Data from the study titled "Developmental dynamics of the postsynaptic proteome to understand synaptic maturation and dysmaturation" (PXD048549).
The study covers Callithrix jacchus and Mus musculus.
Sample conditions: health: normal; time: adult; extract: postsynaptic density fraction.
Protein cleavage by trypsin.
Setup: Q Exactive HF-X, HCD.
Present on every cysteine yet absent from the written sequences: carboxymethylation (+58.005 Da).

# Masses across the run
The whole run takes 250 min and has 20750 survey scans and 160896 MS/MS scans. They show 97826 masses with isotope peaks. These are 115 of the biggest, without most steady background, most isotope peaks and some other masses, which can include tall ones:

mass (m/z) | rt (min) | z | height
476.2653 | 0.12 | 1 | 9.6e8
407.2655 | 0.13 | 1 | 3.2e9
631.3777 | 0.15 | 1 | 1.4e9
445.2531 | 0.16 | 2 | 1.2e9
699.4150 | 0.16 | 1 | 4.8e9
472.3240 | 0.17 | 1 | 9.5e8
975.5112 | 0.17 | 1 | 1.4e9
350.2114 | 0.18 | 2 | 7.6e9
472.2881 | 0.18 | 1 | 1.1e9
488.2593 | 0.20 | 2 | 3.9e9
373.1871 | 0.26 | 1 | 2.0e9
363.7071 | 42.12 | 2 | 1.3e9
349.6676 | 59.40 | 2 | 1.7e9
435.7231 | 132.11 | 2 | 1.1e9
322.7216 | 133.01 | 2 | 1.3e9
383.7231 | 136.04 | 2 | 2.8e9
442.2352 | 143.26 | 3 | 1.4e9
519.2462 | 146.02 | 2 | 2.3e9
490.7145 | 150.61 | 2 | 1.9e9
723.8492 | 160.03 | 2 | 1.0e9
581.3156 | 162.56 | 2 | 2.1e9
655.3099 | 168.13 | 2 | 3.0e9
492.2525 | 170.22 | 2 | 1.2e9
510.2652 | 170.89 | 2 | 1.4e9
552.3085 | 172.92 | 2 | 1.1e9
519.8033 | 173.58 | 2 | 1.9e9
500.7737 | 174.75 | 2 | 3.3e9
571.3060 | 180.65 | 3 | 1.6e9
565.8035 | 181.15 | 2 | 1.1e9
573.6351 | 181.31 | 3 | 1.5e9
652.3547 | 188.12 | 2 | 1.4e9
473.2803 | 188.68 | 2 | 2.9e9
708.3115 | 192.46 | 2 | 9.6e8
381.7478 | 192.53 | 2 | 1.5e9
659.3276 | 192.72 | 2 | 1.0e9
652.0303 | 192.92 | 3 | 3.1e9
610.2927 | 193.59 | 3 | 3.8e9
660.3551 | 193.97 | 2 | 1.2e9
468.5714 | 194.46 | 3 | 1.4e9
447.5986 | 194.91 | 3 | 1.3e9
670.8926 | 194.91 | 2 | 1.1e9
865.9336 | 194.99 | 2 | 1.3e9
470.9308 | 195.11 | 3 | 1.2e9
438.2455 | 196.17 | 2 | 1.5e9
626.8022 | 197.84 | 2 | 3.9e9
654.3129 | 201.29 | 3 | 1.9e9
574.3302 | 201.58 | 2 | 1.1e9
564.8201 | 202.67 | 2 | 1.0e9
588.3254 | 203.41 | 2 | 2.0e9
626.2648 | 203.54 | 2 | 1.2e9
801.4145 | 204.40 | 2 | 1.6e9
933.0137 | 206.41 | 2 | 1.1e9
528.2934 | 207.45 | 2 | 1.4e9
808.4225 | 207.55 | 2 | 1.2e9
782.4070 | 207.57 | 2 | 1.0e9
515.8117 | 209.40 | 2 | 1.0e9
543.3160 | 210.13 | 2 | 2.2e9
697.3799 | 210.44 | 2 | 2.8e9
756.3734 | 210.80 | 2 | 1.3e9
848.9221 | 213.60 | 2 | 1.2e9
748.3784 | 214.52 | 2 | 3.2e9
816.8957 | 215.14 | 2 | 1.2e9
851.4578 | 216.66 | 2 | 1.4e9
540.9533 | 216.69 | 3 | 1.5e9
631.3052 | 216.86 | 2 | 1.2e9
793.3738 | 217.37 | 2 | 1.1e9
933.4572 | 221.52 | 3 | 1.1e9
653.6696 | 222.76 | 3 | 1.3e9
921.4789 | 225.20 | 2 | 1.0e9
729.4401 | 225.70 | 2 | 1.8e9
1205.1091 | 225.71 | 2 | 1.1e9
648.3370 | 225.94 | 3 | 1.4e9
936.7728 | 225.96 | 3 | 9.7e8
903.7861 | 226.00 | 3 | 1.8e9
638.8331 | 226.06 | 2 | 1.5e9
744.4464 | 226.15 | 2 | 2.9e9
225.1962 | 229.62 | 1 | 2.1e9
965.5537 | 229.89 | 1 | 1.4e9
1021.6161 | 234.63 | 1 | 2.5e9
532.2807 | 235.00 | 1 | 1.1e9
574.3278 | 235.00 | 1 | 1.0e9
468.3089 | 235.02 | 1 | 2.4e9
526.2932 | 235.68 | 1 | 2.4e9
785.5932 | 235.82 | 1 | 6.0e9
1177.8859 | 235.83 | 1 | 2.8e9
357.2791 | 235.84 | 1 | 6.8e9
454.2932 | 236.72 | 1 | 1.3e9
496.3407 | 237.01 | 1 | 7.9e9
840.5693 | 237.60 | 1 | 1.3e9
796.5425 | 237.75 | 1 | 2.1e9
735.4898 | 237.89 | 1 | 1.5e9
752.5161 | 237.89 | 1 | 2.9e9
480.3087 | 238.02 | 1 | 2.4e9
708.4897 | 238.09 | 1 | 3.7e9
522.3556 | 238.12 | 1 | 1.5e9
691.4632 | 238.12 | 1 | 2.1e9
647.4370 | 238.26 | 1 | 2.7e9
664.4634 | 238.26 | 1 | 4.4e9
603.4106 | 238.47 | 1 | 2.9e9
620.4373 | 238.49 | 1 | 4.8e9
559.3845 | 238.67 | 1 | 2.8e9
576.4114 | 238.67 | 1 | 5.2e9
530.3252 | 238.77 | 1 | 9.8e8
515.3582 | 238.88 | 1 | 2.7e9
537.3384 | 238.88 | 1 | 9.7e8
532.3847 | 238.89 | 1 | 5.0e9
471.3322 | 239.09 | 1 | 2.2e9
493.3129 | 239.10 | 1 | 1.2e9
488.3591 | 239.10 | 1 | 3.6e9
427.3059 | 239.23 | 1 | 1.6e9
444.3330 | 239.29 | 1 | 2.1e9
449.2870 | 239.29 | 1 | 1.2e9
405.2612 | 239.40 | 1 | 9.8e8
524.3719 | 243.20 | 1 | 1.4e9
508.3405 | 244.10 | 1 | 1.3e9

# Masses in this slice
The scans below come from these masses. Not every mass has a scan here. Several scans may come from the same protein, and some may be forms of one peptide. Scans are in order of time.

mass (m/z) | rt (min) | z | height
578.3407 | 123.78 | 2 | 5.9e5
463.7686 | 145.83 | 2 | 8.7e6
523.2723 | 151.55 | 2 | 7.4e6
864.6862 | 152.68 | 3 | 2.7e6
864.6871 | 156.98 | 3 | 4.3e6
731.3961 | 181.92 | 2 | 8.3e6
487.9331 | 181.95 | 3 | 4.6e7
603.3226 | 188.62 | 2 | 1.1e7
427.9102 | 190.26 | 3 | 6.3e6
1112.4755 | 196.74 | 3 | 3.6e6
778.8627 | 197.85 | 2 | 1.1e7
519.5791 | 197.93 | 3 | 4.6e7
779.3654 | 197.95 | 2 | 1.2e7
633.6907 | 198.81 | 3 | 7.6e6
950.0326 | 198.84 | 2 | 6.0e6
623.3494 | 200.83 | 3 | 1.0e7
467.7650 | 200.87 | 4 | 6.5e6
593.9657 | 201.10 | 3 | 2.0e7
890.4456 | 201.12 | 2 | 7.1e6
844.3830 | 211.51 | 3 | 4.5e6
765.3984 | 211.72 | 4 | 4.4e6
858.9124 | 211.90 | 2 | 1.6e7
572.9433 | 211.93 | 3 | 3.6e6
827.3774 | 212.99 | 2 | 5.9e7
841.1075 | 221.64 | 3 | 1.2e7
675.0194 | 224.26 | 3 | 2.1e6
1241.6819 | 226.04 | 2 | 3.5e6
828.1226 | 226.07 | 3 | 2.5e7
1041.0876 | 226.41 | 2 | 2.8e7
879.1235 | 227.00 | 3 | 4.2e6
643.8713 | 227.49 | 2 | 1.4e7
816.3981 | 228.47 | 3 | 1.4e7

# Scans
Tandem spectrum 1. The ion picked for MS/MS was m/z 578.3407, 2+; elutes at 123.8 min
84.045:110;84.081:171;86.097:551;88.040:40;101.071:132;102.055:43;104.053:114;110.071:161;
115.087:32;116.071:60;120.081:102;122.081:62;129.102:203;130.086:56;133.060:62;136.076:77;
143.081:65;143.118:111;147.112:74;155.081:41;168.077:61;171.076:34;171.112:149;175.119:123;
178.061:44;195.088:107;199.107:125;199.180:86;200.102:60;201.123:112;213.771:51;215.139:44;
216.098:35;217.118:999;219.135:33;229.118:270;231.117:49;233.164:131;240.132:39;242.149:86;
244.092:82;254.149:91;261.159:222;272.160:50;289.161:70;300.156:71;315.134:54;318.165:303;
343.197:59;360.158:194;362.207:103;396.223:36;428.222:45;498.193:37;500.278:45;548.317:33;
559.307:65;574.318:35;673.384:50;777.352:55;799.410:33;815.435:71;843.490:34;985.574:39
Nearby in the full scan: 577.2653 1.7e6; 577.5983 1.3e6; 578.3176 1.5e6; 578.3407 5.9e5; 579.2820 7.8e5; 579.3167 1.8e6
Candidate peptides:
#1 AVAAGIVATGPTK - 0.85
#2 something unlisted - 0.15
Protein: Microtubule associated protein 1B (MAP1B, F6RH40)
What each peak is:
84.081 → Imm-K-NH3
86.097 → Imm-L/I
129.102 → y1-H2O
130.086 → y1-NH3
143.118 → a2
147.112 → y1
171.112 → b2
242.149 → b3
574.318 → y6
673.384 → y7
843.490 → y9

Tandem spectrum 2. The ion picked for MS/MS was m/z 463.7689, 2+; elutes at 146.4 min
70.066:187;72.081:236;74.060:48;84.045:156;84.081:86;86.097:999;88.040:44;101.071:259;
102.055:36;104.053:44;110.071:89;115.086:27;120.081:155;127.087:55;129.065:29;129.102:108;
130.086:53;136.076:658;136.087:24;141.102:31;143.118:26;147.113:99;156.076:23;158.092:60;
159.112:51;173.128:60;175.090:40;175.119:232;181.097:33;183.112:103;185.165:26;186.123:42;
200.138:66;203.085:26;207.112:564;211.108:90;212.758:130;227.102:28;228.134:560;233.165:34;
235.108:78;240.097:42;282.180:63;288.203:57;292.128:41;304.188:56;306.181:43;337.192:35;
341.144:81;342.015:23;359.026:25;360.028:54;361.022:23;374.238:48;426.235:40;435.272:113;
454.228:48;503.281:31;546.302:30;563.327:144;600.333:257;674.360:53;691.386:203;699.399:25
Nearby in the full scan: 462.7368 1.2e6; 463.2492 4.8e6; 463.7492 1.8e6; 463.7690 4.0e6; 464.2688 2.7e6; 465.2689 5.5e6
Candidate peptides:
#1 LNVPENLK - 0.98
Protein: Microtubule associated protein 1B (MAP1B, F6RH40)
What each peak is:
70.066 → Imm-P
72.081 → Imm-V
84.045 → Imm-E-H2O
84.081 → Imm-K-NH3
86.097 → Imm-L/I
102.055 → Imm-E
129.102 → y1-H2O
130.086 → y1-NH3
147.113 → y1
200.138 → a2
211.108 → b2-NH3
228.134 → b2
341.144 → internal PEN
374.238 → y3
454.228 → internal PENL
503.281 → y4
600.333 → y5
699.399 → y6

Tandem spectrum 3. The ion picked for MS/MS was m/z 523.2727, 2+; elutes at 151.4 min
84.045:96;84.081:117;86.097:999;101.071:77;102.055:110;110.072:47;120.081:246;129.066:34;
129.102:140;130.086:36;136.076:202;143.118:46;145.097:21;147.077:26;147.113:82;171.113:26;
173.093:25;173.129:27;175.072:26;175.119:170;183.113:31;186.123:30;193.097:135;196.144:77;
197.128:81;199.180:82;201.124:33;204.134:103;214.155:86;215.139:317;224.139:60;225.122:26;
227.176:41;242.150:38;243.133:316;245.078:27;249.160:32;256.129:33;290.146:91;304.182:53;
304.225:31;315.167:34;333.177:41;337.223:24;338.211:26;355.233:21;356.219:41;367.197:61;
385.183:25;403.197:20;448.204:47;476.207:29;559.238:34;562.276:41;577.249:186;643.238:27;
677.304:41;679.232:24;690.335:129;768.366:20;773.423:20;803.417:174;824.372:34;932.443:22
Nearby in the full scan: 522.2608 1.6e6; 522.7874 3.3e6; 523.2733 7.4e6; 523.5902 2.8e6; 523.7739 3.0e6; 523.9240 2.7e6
Candidate peptides:
#1 LELIEDEGK - 0.99
Protein: Microtubule associated protein 1B (MAP1B, F6RH40)
What each peak is:
84.045 → Imm-E-H2O
84.081 → Imm-K-NH3
86.097 → Imm-L/I
102.055 → Imm-E
129.102 → y1-H2O
130.086 → y1-NH3
147.113 → y1
186.123 → y2-H2O
199.180 → internal LI-CO
204.134 → y2
215.139 → a2
225.122 → b2-H2O
227.176 → internal LI
243.133 → b2
245.078 → internal ED
315.167 → y3-H2O
333.177 → y3
338.211 → b3-H2O
356.219 → b3
448.204 → y4
559.238 → y5-H2O
577.249 → y5
690.335 → y6
803.417 → y7
932.443 → y8

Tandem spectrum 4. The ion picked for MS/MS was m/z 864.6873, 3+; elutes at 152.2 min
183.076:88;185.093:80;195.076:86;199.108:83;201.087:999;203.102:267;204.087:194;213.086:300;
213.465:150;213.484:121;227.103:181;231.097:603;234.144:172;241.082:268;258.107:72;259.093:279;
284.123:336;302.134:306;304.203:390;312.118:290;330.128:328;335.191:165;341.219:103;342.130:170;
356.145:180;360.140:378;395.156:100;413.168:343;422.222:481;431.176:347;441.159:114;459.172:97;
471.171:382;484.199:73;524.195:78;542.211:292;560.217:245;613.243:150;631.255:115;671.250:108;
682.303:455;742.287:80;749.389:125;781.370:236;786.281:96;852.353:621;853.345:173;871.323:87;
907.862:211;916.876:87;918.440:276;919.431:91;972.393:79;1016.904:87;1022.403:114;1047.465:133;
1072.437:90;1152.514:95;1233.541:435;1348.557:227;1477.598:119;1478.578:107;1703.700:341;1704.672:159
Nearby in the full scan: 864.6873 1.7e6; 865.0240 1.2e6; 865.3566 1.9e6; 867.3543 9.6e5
Candidate peptides:
#1 AETEEAEEPEEDGEEHVCVSTSK - 0.99
Protein: Microtubule associated protein 1B (MAP1B, F6RH40)
What each peak is:
183.076 → b2-H2O
199.108 → internal EP-CO
201.087 → b2
203.102 → y4-NH3 2+
213.086 → internal ET-H2O
227.103 → internal EP
231.097 → internal ET
234.144 → y2
241.082 → internal EE-H2O
259.093 → internal EE
284.123 → b3-H2O
302.134 → b3
312.118 → internal EEA-H2O
330.128 → internal EEA
335.191 → y3
342.130 → internal ETE-H2O
356.145 → internal EEP
360.140 → internal ETE
413.168 → b4-H2O
422.222 → y4
431.176 → b4
459.172 → internal EEAE
471.171 → internal PEED
542.211 → b5-H2O
560.217 → b5
613.243 → b6-H2O
631.255 → b6
682.303 → y6
742.287 → b7-H2O
781.370 → y7
852.353 → y15 2+
871.323 → b8-H2O
907.862 → y16-H2O 2+
916.876 → y16 2+
918.440 → y8
972.393 → y17-H2O 2+
1016.904 → y18 2+
1047.465 → y9
1072.437 → y19-H2O 2+
1233.541 → y11
1348.557 → y12
1477.598 → y13
1703.700 → y15

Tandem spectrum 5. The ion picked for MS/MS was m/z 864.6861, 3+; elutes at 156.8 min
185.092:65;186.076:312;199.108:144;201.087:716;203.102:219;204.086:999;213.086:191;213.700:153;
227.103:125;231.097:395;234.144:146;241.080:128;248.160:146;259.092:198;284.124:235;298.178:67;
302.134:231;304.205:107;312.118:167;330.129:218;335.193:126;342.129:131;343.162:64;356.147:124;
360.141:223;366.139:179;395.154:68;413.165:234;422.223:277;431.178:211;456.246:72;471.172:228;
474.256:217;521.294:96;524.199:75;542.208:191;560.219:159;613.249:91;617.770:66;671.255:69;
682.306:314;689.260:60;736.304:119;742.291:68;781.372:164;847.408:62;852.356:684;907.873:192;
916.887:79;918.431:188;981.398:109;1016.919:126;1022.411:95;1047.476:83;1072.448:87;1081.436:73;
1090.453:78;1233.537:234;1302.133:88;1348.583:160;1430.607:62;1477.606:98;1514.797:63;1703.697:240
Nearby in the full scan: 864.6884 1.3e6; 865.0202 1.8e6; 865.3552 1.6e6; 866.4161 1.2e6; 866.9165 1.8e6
Same precursor as scan 4, but 5 min later. The peaks in common include scan 4's y8, y9, y11, y13, y15, y15 2+, y16 2+ and y18 2+.
Candidate peptides:
#1 AETEEAEEPEEDGEEHVCVSTSK - 0.99
Protein: Microtubule associated protein 1B (MAP1B, F6RH40)
What each peak is:
199.108 → internal EP-CO
201.087 → b2
203.102 → y4-NH3 2+
213.086 → internal ET-H2O
227.103 → internal EP
231.097 → internal ET
234.144 → y2
241.080 → internal EE-H2O
259.092 → internal EE
284.124 → b3-H2O
302.134 → b3
312.118 → internal EEA-H2O
330.129 → internal EEA
335.193 → y3
342.129 → internal ETE-H2O
356.147 → internal EEP
360.141 → internal ETE
413.165 → b4-H2O
422.223 → y4
431.178 → b4
471.172 → internal PEED
521.294 → y5
542.208 → b5-H2O
560.219 → b5
613.249 → b6-H2O
682.306 → y6
742.291 → b7-H2O
781.372 → y7
852.356 → y15 2+
907.873 → y16-H2O 2+
916.887 → y16 2+
918.431 → y8
981.398 → y17 2+
1016.919 → y18 2+
1047.476 → y9
1081.436 → y19 2+
1233.537 → y11
1477.606 → y13
1703.697 → y15

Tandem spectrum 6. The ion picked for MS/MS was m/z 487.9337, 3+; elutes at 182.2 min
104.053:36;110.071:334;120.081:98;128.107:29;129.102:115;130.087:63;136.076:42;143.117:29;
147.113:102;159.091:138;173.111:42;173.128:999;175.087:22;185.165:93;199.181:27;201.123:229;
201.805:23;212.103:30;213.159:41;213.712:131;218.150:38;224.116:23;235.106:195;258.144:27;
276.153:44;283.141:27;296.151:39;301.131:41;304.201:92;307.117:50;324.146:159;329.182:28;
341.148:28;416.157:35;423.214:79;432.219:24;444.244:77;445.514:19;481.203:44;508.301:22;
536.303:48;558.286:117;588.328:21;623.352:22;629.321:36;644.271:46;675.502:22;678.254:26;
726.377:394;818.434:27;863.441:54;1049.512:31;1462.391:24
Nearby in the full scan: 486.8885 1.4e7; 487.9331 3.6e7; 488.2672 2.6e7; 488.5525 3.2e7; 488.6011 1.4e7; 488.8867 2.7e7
Candidate peptides:
#1 SLIVWHPANPAEK - 0.99
Protein: Microtubule associated protein 1B (MAP1B, F6RH40)
What each peak is:
110.071 → Imm-H
129.102 → y1-H2O
130.087 → y1-NH3
147.113 → y1
159.091 → Imm-W
173.128 → a2
185.165 → internal IV-CO
201.123 → b2
212.103 → internal NP
213.159 → internal IV
258.144 → y2-H2O
276.153 → y2
283.141 → internal PAN
296.151 → internal WH-CO
324.146 → internal WH
329.182 → y3-H2O
423.214 → y8-H2O 2+
432.219 → y8 2+
444.244 → y4
558.286 → y5
629.321 → y6
726.377 → y7
863.441 → y8
1049.512 → y9

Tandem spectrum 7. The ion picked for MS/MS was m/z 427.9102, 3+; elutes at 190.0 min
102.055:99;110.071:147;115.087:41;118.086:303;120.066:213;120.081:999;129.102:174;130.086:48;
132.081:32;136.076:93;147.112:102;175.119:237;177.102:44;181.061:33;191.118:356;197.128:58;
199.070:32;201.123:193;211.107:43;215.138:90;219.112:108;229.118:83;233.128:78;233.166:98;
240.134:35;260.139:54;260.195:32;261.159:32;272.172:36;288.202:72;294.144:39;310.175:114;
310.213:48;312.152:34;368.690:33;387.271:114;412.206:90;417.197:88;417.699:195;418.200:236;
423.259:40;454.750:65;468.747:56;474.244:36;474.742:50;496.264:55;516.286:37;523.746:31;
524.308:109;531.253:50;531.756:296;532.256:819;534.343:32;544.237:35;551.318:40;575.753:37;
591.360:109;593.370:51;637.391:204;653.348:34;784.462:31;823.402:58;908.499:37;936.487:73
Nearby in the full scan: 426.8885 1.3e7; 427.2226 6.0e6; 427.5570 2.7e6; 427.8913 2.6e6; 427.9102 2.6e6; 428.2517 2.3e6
Candidate peptides:
#1 HLDRVDSILLT - 0.70
#2 something unlisted - 0.30
Protein: Microtubule associated protein 1B (MAP1B, F6RH40), if the peptide is right
What each peak is:
102.055 → y1-H2O
110.071 → Imm-H
120.066 → y1
215.138 → y2-H2O
368.690 → b6 2+
412.206 → b7 2+
468.747 → b8 2+
516.286 → y9 2+
823.402 → b7
936.487 → b8

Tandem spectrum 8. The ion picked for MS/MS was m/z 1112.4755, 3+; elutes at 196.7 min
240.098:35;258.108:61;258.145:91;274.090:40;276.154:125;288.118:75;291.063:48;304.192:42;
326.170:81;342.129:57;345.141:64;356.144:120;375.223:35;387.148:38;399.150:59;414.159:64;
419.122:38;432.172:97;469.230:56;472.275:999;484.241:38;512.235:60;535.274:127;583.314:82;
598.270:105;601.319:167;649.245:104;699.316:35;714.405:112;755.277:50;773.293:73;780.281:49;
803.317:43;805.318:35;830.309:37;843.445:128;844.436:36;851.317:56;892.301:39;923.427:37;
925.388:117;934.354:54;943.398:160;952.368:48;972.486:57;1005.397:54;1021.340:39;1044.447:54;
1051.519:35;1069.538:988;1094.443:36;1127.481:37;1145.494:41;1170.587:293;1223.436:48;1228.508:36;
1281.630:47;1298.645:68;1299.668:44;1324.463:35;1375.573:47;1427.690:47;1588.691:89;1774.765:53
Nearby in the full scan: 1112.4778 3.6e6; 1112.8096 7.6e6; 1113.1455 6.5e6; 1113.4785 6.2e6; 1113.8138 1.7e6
Candidate peptides:
#1 GSAESPDEGITTTEGEGECEQTPEELEPVEK - 0.99
Protein: Microtubule associated protein 1B (MAP1B, F6RH40)
What each peak is:
240.098 → internal EQ-H2O
258.108 → internal EQ
258.145 → y2-H2O
276.154 → y2
288.118 → internal SAE
291.063 → internal EC
326.170 → internal EPV
342.129 → internal PDE
345.141 → b4
356.144 → internal PEE
375.223 → y3
399.150 → internal PDEG
414.159 → b5-H2O
419.122 → internal CEQ
432.172 → b5
469.230 → internal PEEL
472.275 → y4
512.235 → internal PDEGI
535.274 → y9 2+
598.270 → internal PEELE
601.319 → y5
714.405 → y6
755.277 → b8-H2O
773.293 → b8
830.309 → b9
843.445 → y7
925.388 → b10-H2O
943.398 → b10
972.486 → y8
1044.447 → b11
1051.519 → y9-H2O
1069.538 → y9
1127.481 → b12-H2O
1145.494 → b12
1170.587 → y10
1298.645 → y11
1375.573 → b14
1427.690 → y12
1588.691 → y13
1774.765 → y15

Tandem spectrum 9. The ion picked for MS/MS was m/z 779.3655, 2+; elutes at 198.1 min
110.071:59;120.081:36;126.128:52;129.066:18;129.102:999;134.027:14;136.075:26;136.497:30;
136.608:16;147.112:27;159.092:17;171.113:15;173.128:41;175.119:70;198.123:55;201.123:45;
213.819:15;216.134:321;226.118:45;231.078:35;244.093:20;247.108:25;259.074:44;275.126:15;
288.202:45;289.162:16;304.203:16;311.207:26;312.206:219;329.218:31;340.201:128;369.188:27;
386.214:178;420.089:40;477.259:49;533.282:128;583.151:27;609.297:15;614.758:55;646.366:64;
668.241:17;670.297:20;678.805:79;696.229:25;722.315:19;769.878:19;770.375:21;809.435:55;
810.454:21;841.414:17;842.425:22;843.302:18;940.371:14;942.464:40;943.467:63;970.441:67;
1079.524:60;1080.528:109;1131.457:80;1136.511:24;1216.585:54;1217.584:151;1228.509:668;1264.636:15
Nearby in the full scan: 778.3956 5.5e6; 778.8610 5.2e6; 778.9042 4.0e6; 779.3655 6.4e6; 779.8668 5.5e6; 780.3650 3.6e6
Candidate peptides:
#1 LSKPCCYIFPGGR as its M+1 isotope - 0.99
Protein: Microtubule associated protein 1B (MAP1B, F6RH40) (or a close relative)
What each peak is:
120.081 → Imm-F
136.075 → Imm-Y
173.128 → a2
175.119 → y1
201.123 → b2
289.162 → y3
311.207 → b3-H2O
329.218 → b3
369.188 → y4-NH3
386.214 → y4
420.089 → internal PCC
533.282 → y5
583.151 → internal PCCY
614.758 → y10 2+
646.366 → y6
670.297 → y11-NH3 2+
678.805 → y11 2+
722.315 → y12 2+
809.435 → y7
843.302 → internal PCCYIF
970.441 → y8
1131.457 → y9
1228.509 → y10

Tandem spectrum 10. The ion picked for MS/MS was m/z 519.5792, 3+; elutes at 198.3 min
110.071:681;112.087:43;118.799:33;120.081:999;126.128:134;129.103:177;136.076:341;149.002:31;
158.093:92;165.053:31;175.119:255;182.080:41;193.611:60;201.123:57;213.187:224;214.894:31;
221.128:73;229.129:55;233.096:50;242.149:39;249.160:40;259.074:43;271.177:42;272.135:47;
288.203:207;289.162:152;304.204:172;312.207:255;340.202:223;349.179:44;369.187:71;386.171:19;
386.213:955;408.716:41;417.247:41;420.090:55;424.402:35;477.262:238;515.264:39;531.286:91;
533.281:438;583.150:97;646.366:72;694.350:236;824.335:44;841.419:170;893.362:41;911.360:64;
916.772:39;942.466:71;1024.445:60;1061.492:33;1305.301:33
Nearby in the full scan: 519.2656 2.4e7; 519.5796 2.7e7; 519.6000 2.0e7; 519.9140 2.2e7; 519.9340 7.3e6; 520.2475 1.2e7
Candidate peptides:
#1 LSKPCCYIFPGGR - 0.99
Protein: Microtubule associated protein 1B (MAP1B, F6RH40) (or a close relative)
What each peak is:
112.087 → Imm-R-NH3
120.081 → Imm-F
136.076 → Imm-Y
158.093 → y1-NH3
175.119 → y1
193.611 → y4 2+
201.123 → b2
259.074 → internal PC
272.135 → y3-NH3
289.162 → y3
369.187 → y4-NH3
386.213 → y4
420.090 → internal PCC
533.281 → y5
583.150 → internal PCCY
646.366 → y6
911.360 → b7
1024.445 → b8

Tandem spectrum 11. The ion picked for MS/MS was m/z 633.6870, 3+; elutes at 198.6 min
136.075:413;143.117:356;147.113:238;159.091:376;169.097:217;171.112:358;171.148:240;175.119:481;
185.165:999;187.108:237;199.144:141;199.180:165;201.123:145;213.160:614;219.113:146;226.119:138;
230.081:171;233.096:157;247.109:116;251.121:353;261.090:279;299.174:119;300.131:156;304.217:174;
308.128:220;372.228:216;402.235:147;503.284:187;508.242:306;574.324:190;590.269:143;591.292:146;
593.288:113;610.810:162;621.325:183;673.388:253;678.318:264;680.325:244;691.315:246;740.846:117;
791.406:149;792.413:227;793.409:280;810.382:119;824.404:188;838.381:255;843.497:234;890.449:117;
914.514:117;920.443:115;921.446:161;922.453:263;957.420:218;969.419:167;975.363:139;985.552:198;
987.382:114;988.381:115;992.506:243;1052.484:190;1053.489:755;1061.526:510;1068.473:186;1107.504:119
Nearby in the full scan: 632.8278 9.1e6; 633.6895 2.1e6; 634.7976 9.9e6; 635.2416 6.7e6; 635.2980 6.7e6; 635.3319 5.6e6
Against scan 1, the neutral mass is about 743.37 Da heavier. Shared peaks include scan 1's b2, y1, y6, y7 and y9.
Candidate peptides:
#1 AVATGATTAAVAAGIVATGPTK - 0.90
Protein: Microtubule associated protein 1B (MAP1B, F6RH40)
What each peak is:
143.117 → a2
147.113 → y1
171.112 → b2
402.235 → y4
503.284 → y5
574.324 → y6
673.388 → y7
843.497 → y9
914.514 → y10
985.552 → y11

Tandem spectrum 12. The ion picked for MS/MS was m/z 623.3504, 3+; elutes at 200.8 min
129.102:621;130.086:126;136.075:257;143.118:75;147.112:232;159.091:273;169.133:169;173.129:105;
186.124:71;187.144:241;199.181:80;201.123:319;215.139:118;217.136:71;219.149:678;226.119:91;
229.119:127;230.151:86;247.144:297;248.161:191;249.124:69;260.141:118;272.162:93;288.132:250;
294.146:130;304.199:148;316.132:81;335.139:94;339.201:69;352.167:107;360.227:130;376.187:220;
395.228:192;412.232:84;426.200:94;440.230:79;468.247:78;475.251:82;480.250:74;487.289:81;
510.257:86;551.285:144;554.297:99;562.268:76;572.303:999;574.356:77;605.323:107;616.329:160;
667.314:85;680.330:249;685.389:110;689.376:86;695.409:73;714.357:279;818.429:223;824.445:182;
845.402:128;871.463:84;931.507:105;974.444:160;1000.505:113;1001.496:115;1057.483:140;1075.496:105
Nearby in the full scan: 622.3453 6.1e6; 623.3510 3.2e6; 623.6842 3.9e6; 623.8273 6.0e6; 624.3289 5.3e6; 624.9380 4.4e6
Candidate peptides:
#1 DIKPQLELIEDEGKLK - 0.99
Protein: Microtubule associated protein 1B (MAP1B, F6RH40)
What each peak is:
129.102 → y1-H2O
130.086 → y1-NH3
147.112 → y1
201.123 → a2
229.119 → b2
339.201 → b3-H2O
574.356 → y5
689.376 → y6
695.409 → b6
818.429 → y7
824.445 → b7
931.507 → y8
Looks chimeric with: TIRPMDMETIEASVM[+15.9949]K (3+, m/z 623.30): b2 215.139, y2 294.146, y4 480.250, y5 551.285, y6 680.330, b6 714.357, b7 845.402, b8 974.444, b9 1075.496

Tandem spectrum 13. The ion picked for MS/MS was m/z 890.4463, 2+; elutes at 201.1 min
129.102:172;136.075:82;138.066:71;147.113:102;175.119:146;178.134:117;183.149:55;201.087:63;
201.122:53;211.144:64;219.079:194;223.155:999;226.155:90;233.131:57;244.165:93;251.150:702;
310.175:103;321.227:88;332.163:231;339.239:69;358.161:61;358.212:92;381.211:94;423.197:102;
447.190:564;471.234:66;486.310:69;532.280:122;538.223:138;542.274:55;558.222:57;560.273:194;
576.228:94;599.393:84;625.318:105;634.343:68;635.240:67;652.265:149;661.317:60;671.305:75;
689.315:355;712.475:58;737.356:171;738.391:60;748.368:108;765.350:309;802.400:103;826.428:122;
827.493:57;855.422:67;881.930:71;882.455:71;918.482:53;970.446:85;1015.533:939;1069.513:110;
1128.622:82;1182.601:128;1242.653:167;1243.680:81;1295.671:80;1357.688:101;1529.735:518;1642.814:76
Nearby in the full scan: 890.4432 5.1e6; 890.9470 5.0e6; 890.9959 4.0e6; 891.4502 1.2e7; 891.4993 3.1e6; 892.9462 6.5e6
Candidate peptides:
#1 HIGDDNLPGINSMLQR - 0.99
Protein: Microtubule associated protein 1B (MAP1B, F6RH40)
What each peak is:
175.119 → y1
183.149 → internal LP-CO
211.144 → internal LP
219.079 → internal SM
223.155 → a2
251.150 → b2
332.163 → internal SML
423.197 → b4
538.223 → b5
635.240 → b6-NH3
652.265 → b6
737.356 → a7
748.368 → y6
765.350 → b7
881.930 → precursor-NH3 2+
918.482 → y8
1015.533 → y9
1128.622 → y10
1242.653 → y11
1357.688 → y12
1529.735 → y14
1642.814 → y15

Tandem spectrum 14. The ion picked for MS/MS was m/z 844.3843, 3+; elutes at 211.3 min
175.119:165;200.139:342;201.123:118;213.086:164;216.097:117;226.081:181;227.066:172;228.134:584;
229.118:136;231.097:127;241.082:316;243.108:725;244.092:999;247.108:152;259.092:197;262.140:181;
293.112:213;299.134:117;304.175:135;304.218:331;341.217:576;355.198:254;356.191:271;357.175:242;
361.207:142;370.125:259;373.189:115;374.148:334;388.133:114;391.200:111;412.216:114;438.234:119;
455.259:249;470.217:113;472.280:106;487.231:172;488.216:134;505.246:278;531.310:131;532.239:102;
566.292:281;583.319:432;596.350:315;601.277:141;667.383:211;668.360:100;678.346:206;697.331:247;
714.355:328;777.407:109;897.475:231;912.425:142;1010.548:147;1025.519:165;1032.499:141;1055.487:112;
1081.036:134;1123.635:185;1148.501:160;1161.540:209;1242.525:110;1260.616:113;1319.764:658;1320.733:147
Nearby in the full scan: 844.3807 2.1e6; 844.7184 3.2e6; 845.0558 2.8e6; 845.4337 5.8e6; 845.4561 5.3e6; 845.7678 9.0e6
Candidate peptides:
#1 EEEYEPEKIEAEDYVM[+15.9949]AVVDK - 0.90
Protein: Microtubule associated protein 1B (MAP1B, F6RH40)
What each peak is:
231.097 → a2
241.082 → b2-H2O
259.092 → b2
262.140 → y2
361.207 → y3
370.125 → b3-H2O
388.133 → b3
531.310 → y5
678.346 → y6
777.407 → y7
1055.487 → y9

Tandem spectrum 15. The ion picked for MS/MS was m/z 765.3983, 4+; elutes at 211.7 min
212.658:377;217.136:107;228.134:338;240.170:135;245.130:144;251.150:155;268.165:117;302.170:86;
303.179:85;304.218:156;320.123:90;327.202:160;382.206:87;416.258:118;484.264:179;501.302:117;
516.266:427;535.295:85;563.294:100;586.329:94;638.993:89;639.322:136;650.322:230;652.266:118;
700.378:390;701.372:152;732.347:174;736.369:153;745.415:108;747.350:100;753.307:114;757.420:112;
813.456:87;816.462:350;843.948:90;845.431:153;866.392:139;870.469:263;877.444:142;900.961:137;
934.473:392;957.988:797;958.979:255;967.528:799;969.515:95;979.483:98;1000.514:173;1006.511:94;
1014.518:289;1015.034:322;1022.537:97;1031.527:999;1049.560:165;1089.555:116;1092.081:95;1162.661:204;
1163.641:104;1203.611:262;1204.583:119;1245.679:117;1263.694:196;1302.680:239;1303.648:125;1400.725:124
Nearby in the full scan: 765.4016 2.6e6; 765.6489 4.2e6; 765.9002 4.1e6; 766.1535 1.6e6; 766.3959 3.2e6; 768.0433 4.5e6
Candidate peptides:
#1 HLDRVDSILLTHIGDDNLPGINSM[+15.9949]LQR - 0.99
Protein: Microtubule associated protein 1B (MAP1B, F6RH40)
What each peak is:
251.150 → b2
268.165 → internal LPG
302.170 → b5-H2O 2+
303.179 → y2
382.206 → internal NLPG
416.258 → y3
484.264 → y9-CH4SO 2+
516.266 → y9 2+
563.294 → y4
586.329 → y5-CH4SO
638.993 → b17 3+
639.322 → b17 3+ 13C
650.322 → y5
736.369 → b6
747.350 → y6-NH3
757.420 → b13 2+
813.456 → y7-CH4SO
870.469 → y8-CH4SO
877.444 → y7
900.961 → b16 2+
934.473 → y8
957.988 → b17 2+
967.528 → y9-CH4SO
1014.518 → b18 2+
1031.527 → y9
1049.560 → b9
1162.661 → b10
1245.679 → b11-H2O
1263.694 → b11
Looks chimeric with: NIVNMLINENEVK (2+, m/z 765.40): b2 228.134, b3 327.202, y6 732.347, y7 845.431, y9 1089.555

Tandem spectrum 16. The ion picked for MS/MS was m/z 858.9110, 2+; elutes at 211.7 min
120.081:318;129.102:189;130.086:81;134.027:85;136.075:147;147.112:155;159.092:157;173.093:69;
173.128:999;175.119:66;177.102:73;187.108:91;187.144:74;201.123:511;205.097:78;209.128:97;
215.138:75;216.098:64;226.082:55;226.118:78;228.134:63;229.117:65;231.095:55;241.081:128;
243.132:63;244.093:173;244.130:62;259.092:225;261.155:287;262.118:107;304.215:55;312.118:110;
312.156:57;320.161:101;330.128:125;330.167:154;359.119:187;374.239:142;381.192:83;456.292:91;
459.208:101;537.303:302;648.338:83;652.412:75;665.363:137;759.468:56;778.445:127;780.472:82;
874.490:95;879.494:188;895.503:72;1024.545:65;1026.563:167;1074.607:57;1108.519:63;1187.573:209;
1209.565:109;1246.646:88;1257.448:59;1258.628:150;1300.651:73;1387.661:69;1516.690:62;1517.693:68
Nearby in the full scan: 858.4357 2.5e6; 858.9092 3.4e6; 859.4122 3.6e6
Candidate peptides:
#1 SIEEACFTLQYLNK - 0.99
Protein: Microtubule associated protein 1B (MAP1B, F6RH40)
What each peak is:
120.081 → Imm-F
129.102 → y1-H2O
130.086 → y1-NH3
136.075 → Imm-Y
147.112 → y1
173.128 → a2
187.144 → internal TL-CO
201.123 → b2
215.138 → internal TL
228.134 → internal LN
241.081 → internal EE-H2O
243.132 → internal IE
244.130 → y2-NH3
259.092 → internal EE
261.155 → y2
312.118 → internal EEA-H2O
312.156 → b3-H2O
330.128 → internal EEA
330.167 → b3
374.239 → y3
459.208 → b4
537.303 → y4
648.338 → y5-NH3
665.363 → y5
778.445 → y6
879.494 → y7
1026.563 → y8
1187.573 → y9
1387.661 → y11
1516.690 → y12
1517.693 → y12 13C

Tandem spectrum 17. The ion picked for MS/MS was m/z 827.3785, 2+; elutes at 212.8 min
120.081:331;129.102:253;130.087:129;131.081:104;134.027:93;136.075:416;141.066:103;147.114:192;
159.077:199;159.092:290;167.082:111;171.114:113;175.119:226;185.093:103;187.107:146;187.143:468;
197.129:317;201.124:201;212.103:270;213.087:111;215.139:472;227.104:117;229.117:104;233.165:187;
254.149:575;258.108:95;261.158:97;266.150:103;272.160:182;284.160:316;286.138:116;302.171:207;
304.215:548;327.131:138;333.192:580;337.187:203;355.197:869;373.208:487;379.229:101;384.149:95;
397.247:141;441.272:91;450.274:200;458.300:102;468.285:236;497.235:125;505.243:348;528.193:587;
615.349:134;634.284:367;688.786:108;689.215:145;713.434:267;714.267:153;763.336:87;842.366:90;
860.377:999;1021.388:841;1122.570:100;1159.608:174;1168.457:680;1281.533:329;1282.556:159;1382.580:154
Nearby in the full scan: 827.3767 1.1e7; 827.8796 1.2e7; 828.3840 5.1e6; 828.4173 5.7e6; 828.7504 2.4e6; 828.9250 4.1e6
Candidate peptides:
#1 ASLTLFCPEEGDWK - 0.99
Protein: Microtubule associated protein 1B (MAP1B, F6RH40)
What each peak is:
120.081 → Imm-F
129.102 → y1-H2O
130.087 → y1-NH3
131.081 → a2
141.066 → b2-H2O
147.114 → y1
159.077 → b2
159.092 → Imm-W
187.143 → internal LT-CO
197.129 → internal LT-H2O
201.124 → internal SL
215.139 → internal LT
227.104 → internal PE
233.165 → internal LF-CO
254.149 → b3-H2O
261.158 → internal LF
272.160 → b3
284.160 → internal SLT-H2O
302.171 → internal SLT
333.192 → y2
355.197 → b4-H2O
373.208 → b4
468.285 → b5-H2O
505.243 → y4
528.193 → internal PEEGD
615.349 → b6-H2O
634.284 → y5
714.267 → internal PEEGDW
763.336 → y6
842.366 → y7-H2O
860.377 → y7
1021.388 → y8
1168.457 → y9
1281.533 → y10
1382.580 → y11

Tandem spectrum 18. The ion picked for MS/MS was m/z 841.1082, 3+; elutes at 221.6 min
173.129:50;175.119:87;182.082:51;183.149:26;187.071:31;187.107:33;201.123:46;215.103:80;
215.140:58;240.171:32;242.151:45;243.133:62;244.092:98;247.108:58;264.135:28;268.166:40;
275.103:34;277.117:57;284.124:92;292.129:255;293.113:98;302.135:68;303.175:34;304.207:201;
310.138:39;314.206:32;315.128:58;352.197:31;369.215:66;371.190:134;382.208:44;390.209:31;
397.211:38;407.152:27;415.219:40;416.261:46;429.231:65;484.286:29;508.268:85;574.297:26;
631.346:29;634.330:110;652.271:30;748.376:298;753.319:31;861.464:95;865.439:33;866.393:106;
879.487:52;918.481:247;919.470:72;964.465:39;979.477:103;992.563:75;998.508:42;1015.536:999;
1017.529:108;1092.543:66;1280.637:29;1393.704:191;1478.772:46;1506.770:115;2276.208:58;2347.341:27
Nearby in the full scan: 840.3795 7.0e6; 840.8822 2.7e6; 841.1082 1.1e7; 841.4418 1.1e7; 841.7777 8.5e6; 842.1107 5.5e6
Compared with scan 13, the neutral mass is about 741.42 Da heavier. Shared peaks include scan 13's y1, y6, y8 and y9. Moved by the same mass: scan 13's b2 to 992.563 (b9 here), b6 to 1393.704 (b13 here), b7 to 1506.770 (b14 here).
Candidate peptides:
#1 VDSILLTHIGDDNLPGINSMLQR - 0.99
Protein: Microtubule associated protein 1B (MAP1B, F6RH40)
What each peak is:
173.129 → internal SI-CO
175.119 → y1
187.107 → a2
201.123 → internal SI
215.103 → b2
215.140 → internal LT
242.151 → internal LQ
268.166 → internal LPG
284.124 → b3-H2O
302.135 → b3
303.175 → y2
314.206 → internal SIL
352.197 → internal LTH
382.208 → internal NLPG
397.211 → b4-H2O
415.219 → b4
416.261 → y3
429.231 → internal DSIL
508.268 → y9 2+
634.330 → y5
748.376 → y6
861.464 → y7
879.487 → b8
918.481 → y8
979.477 → b19-NH3 2+
992.563 → b9
998.508 → y9-NH3
1015.536 → y9
1393.704 → b13
1506.770 → b14

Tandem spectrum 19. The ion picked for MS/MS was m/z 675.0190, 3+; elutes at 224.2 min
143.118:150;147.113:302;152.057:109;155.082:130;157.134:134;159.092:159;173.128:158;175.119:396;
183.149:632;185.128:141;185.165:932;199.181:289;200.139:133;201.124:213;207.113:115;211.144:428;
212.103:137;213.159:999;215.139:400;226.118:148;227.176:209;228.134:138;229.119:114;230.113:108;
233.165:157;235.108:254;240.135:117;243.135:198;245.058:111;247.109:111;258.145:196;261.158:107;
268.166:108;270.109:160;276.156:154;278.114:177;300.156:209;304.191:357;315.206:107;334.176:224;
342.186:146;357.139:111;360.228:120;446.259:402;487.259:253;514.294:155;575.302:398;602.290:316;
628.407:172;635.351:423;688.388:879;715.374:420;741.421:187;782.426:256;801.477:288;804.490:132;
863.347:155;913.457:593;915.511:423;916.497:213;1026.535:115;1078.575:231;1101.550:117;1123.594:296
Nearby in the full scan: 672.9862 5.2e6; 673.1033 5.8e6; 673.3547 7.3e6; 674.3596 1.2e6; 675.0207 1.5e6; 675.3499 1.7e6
Candidate peptides:
#1 VLFPGN[+0.9840]STQYNILEGLEK - 0.70
#2 VLFPGNSTQ[+0.9840]YNILEGLEK - 0.15
#3 VLFPGNSTQYNILEGLEK as its M+1 isotope - 0.10
Protein: Microtubule associated protein 1B (MAP1B, F6RH40)
What each peak is under the best match:
147.113 → y1
185.165 → a2
213.159 → b2
258.145 → y2-H2O
270.109 → internal PGN[+0.9840]
276.156 → y2
300.156 → internal LEG
357.139 → internal PGN[+0.9840]S
360.228 → b3
446.259 → y4
514.294 → b5
575.302 → y5
688.388 → y6
801.477 → y7
915.511 → y8
1078.575 → y9

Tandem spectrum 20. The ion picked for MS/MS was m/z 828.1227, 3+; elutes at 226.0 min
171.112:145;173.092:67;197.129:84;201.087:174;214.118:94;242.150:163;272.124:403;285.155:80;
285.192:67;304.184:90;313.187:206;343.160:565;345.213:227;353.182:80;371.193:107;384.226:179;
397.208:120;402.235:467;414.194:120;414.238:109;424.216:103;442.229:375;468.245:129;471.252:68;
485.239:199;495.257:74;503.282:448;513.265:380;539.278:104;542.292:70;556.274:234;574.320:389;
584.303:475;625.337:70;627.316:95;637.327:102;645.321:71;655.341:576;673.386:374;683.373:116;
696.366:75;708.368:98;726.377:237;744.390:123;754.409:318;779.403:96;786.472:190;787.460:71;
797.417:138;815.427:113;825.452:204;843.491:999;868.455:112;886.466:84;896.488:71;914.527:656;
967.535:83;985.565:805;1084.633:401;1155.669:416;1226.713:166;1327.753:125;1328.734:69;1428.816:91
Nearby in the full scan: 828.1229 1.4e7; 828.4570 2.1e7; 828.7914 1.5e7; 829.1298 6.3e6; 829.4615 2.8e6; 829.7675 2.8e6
Compared with scan 11, the neutral mass is about 583.31 Da heavier. Shared peaks include that scan's y4, y5, y6, y7, y9, y10 and y11. Shifted by that mass: scan 11's b2 to 754.409 (b9 here).
Candidate peptides:
#1 AAEAVAAAVATGATTAAVAAGIVATGPTK - 0.99
Protein: Microtubule associated protein 1B (MAP1B, F6RH40)
What each peak is:
171.112 → internal AV
173.092 → internal AT
201.087 → internal AE
214.118 → internal AAA
242.150 → internal AVA
272.124 → b3
313.187 → internal AVAA
343.160 → b4
345.213 → y3
371.193 → internal AEAV
384.226 → y4-H2O
402.235 → y4
424.216 → b5-H2O
442.229 → b5
495.257 → b6-H2O
503.282 → y5
513.265 → b6
574.320 → y6
584.303 → b7
637.327 → b8-H2O
655.341 → b8
673.386 → y7
754.409 → b9
786.472 → y8
825.452 → b10
843.491 → y9
914.527 → y10
985.565 → y11
1084.633 → y12
1155.669 → y13
1226.713 → y14
1327.753 → y15
1428.816 → y16

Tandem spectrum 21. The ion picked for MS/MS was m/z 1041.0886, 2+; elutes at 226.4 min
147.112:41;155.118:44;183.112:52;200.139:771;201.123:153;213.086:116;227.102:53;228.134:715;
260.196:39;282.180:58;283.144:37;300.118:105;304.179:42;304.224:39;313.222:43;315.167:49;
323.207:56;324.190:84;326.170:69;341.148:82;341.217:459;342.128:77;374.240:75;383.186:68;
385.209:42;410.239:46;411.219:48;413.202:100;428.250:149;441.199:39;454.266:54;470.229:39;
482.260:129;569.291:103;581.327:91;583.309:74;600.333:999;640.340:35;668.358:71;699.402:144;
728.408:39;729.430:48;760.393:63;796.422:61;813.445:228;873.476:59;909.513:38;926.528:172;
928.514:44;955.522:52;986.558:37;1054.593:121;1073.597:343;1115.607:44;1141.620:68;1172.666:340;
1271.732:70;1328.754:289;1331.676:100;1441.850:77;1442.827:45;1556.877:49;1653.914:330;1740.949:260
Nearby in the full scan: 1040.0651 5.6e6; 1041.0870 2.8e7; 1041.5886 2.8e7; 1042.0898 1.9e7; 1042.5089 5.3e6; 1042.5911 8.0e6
Against scan 2, the neutral mass is about 1154.64 Da heavier. Shared peaks include scan 2's y1, y3, y5 and y6.
Candidate peptides:
#1 NLISPDLGVVFLNVPENLK - 0.99
Protein: Microtubule associated protein 1B (MAP1B, F6RH40)
What each peak is:
147.112 → y1
183.112 → internal IS-H2O
200.139 → a2
201.123 → internal IS
213.086 → internal PD
227.102 → internal PE
228.134 → b2
260.196 → y2
300.118 → internal SPD
313.222 → a3
323.207 → b3-H2O
324.190 → b3-NH3
326.170 → internal PDL
341.217 → b3
374.240 → y3
385.209 → internal DLGV
410.239 → b4-H2O
411.219 → b4-NH3
413.202 → internal ISPD
428.250 → b4
482.260 → internal PDLGV
581.327 → internal PDLGVV
583.309 → y5-NH3
600.333 → y5
699.402 → y6
796.422 → y7-NH3
813.445 → y7
926.528 → y8
1073.597 → y9
1172.666 → y10
1271.732 → y11
1328.754 → y12
1441.850 → y13
1556.877 → y14
1653.914 → y15
1740.949 → y16

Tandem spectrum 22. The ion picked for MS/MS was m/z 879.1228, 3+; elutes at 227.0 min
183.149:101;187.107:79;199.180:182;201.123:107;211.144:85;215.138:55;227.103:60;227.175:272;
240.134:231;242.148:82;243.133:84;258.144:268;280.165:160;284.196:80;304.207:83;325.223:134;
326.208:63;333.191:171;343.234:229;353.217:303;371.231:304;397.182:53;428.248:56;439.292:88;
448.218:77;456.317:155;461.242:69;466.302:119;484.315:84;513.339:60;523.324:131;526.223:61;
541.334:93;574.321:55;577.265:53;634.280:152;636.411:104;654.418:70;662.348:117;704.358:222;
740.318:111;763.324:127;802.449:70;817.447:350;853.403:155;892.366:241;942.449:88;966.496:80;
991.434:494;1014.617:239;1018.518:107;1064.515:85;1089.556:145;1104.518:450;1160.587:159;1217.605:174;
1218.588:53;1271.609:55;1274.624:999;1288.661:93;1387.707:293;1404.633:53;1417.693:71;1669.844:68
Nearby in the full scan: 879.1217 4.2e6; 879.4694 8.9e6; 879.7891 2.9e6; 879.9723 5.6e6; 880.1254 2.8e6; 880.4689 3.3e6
Candidate peptides:
#1 DKAEFILPNGQEVDLPISYLTSVS - 0.60
#2 something unlisted - 0.40
Protein: Microtubule associated protein 1B (MAP1B, F6RH40), if the peptide is right
What each peak is:
187.107 → y2-H2O
227.103 → b2-NH3
704.358 → b6
817.447 → b7
966.496 → y9
1669.844 → b15

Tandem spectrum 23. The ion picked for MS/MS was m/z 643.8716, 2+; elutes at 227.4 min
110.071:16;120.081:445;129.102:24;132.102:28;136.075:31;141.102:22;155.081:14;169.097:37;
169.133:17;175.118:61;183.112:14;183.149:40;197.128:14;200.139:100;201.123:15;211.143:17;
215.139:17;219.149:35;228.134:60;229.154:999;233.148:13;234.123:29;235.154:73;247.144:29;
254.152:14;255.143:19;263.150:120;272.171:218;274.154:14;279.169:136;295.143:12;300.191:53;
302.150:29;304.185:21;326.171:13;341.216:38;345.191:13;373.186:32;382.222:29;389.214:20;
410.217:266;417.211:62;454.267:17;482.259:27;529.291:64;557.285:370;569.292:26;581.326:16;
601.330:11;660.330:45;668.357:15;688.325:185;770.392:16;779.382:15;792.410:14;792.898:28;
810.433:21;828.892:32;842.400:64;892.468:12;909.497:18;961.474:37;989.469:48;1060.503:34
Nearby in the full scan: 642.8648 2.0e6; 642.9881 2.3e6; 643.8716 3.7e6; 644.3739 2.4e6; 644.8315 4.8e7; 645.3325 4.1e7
Compared with scan 21, this peptide measures about 794.43 Da lighter. The peaks in common include scan 21's b2 and b3. Shifted by that mass: that scan's y9 to 279.169 (y2 here).
Candidate peptides:
#1 NLISPDLGVVFL - 0.75
#2 something unlisted - 0.25
Protein: Microtubule associated protein 1B (MAP1B, F6RH40), if the peptide is right
What each peak is:
120.081 → Imm-F
132.102 → y1
200.139 → a2
228.134 → b2
279.169 → y2
341.216 → b3
810.433 → b8
892.468 → b9-NH3
909.497 → b9

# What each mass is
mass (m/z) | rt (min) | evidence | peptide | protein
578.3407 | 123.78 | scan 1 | AVAAGIVATGPTK | MAP1B
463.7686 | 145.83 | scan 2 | LNVPENLK | MAP1B
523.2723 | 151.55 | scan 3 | LELIEDEGK | MAP1B
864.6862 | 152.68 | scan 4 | AETEEAEEPEEDGEEHVCVSTSK | MAP1B
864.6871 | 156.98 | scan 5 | AETEEAEEPEEDGEEHVCVSTSK | MAP1B
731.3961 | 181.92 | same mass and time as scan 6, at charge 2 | SLIVWHPANPAEK | MAP1B
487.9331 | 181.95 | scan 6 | SLIVWHPANPAEK | MAP1B
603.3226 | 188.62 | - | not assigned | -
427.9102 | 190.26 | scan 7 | HLDRVDSILLT (uncertain) | MAP1B, if the peptide is right
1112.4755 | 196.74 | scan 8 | GSAESPDEGITTTEGEGECEQTPEELEPVEK | MAP1B
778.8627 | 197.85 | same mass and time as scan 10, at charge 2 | LSKPCCYIFPGGR | MAP1B (or a close relative)
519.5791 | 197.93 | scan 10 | LSKPCCYIFPGGR | MAP1B (or a close relative)
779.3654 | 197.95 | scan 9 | LSKPCCYIFPGGR as its M+1 isotope | MAP1B (or a close relative)
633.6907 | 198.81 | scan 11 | AVATGATTAAVAAGIVATGPTK | MAP1B
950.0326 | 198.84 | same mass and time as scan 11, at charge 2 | AVATGATTAAVAAGIVATGPTK | MAP1B
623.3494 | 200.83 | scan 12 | DIKPQLELIEDEGKLK | MAP1B
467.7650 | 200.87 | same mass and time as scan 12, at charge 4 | DIKPQLELIEDEGKLK | MAP1B
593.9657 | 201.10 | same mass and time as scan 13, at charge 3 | HIGDDNLPGINSMLQR | MAP1B
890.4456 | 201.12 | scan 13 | HIGDDNLPGINSMLQR | MAP1B
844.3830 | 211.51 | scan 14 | EEEYEPEKIEAEDYVM[+15.9949]AVVDK | MAP1B
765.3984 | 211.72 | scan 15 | HLDRVDSILLTHIGDDNLPGINSM[+15.9949]LQR | MAP1B
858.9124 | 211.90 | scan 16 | SIEEACFTLQYLNK | MAP1B
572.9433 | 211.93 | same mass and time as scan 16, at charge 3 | SIEEACFTLQYLNK | MAP1B
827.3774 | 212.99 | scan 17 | ASLTLFCPEEGDWK | MAP1B
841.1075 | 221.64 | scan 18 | VDSILLTHIGDDNLPGINSMLQR | MAP1B
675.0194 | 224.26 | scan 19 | VLFPGN[+0.9840]STQYNILEGLEK (modification uncertain) | MAP1B
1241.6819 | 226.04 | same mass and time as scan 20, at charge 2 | AAEAVAAAVATGATTAAVAAGIVATGPTK | MAP1B
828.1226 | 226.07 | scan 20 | AAEAVAAAVATGATTAAVAAGIVATGPTK | MAP1B
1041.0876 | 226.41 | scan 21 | NLISPDLGVVFLNVPENLK | MAP1B
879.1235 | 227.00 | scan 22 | DKAEFILPNGQEVDLPISYLTSVS (uncertain) | MAP1B, if the peptide is right
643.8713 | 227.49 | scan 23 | NLISPDLGVVFL (uncertain) | MAP1B, if the peptide is right
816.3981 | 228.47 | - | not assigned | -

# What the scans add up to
- Scans 1, 2, 3, 4, 5, 6, 8, 9, 10, 11, 12, 13, 14, 15, 16, 17, 18, 19, 20 and 21: 18 peptides of Microtubule associated protein 1B (MAP1B, F6RH40). These scans cover residues 58-71, 131-143, 174-200, 222-240, 251-264, 345-357, 361-378, 665-693, 725-740, 759-789, 818-840 and 903-923 of its 2339 residues. 1 of the peptides could also come from a close relative. Scans 7, 22 and 23 may belong here too.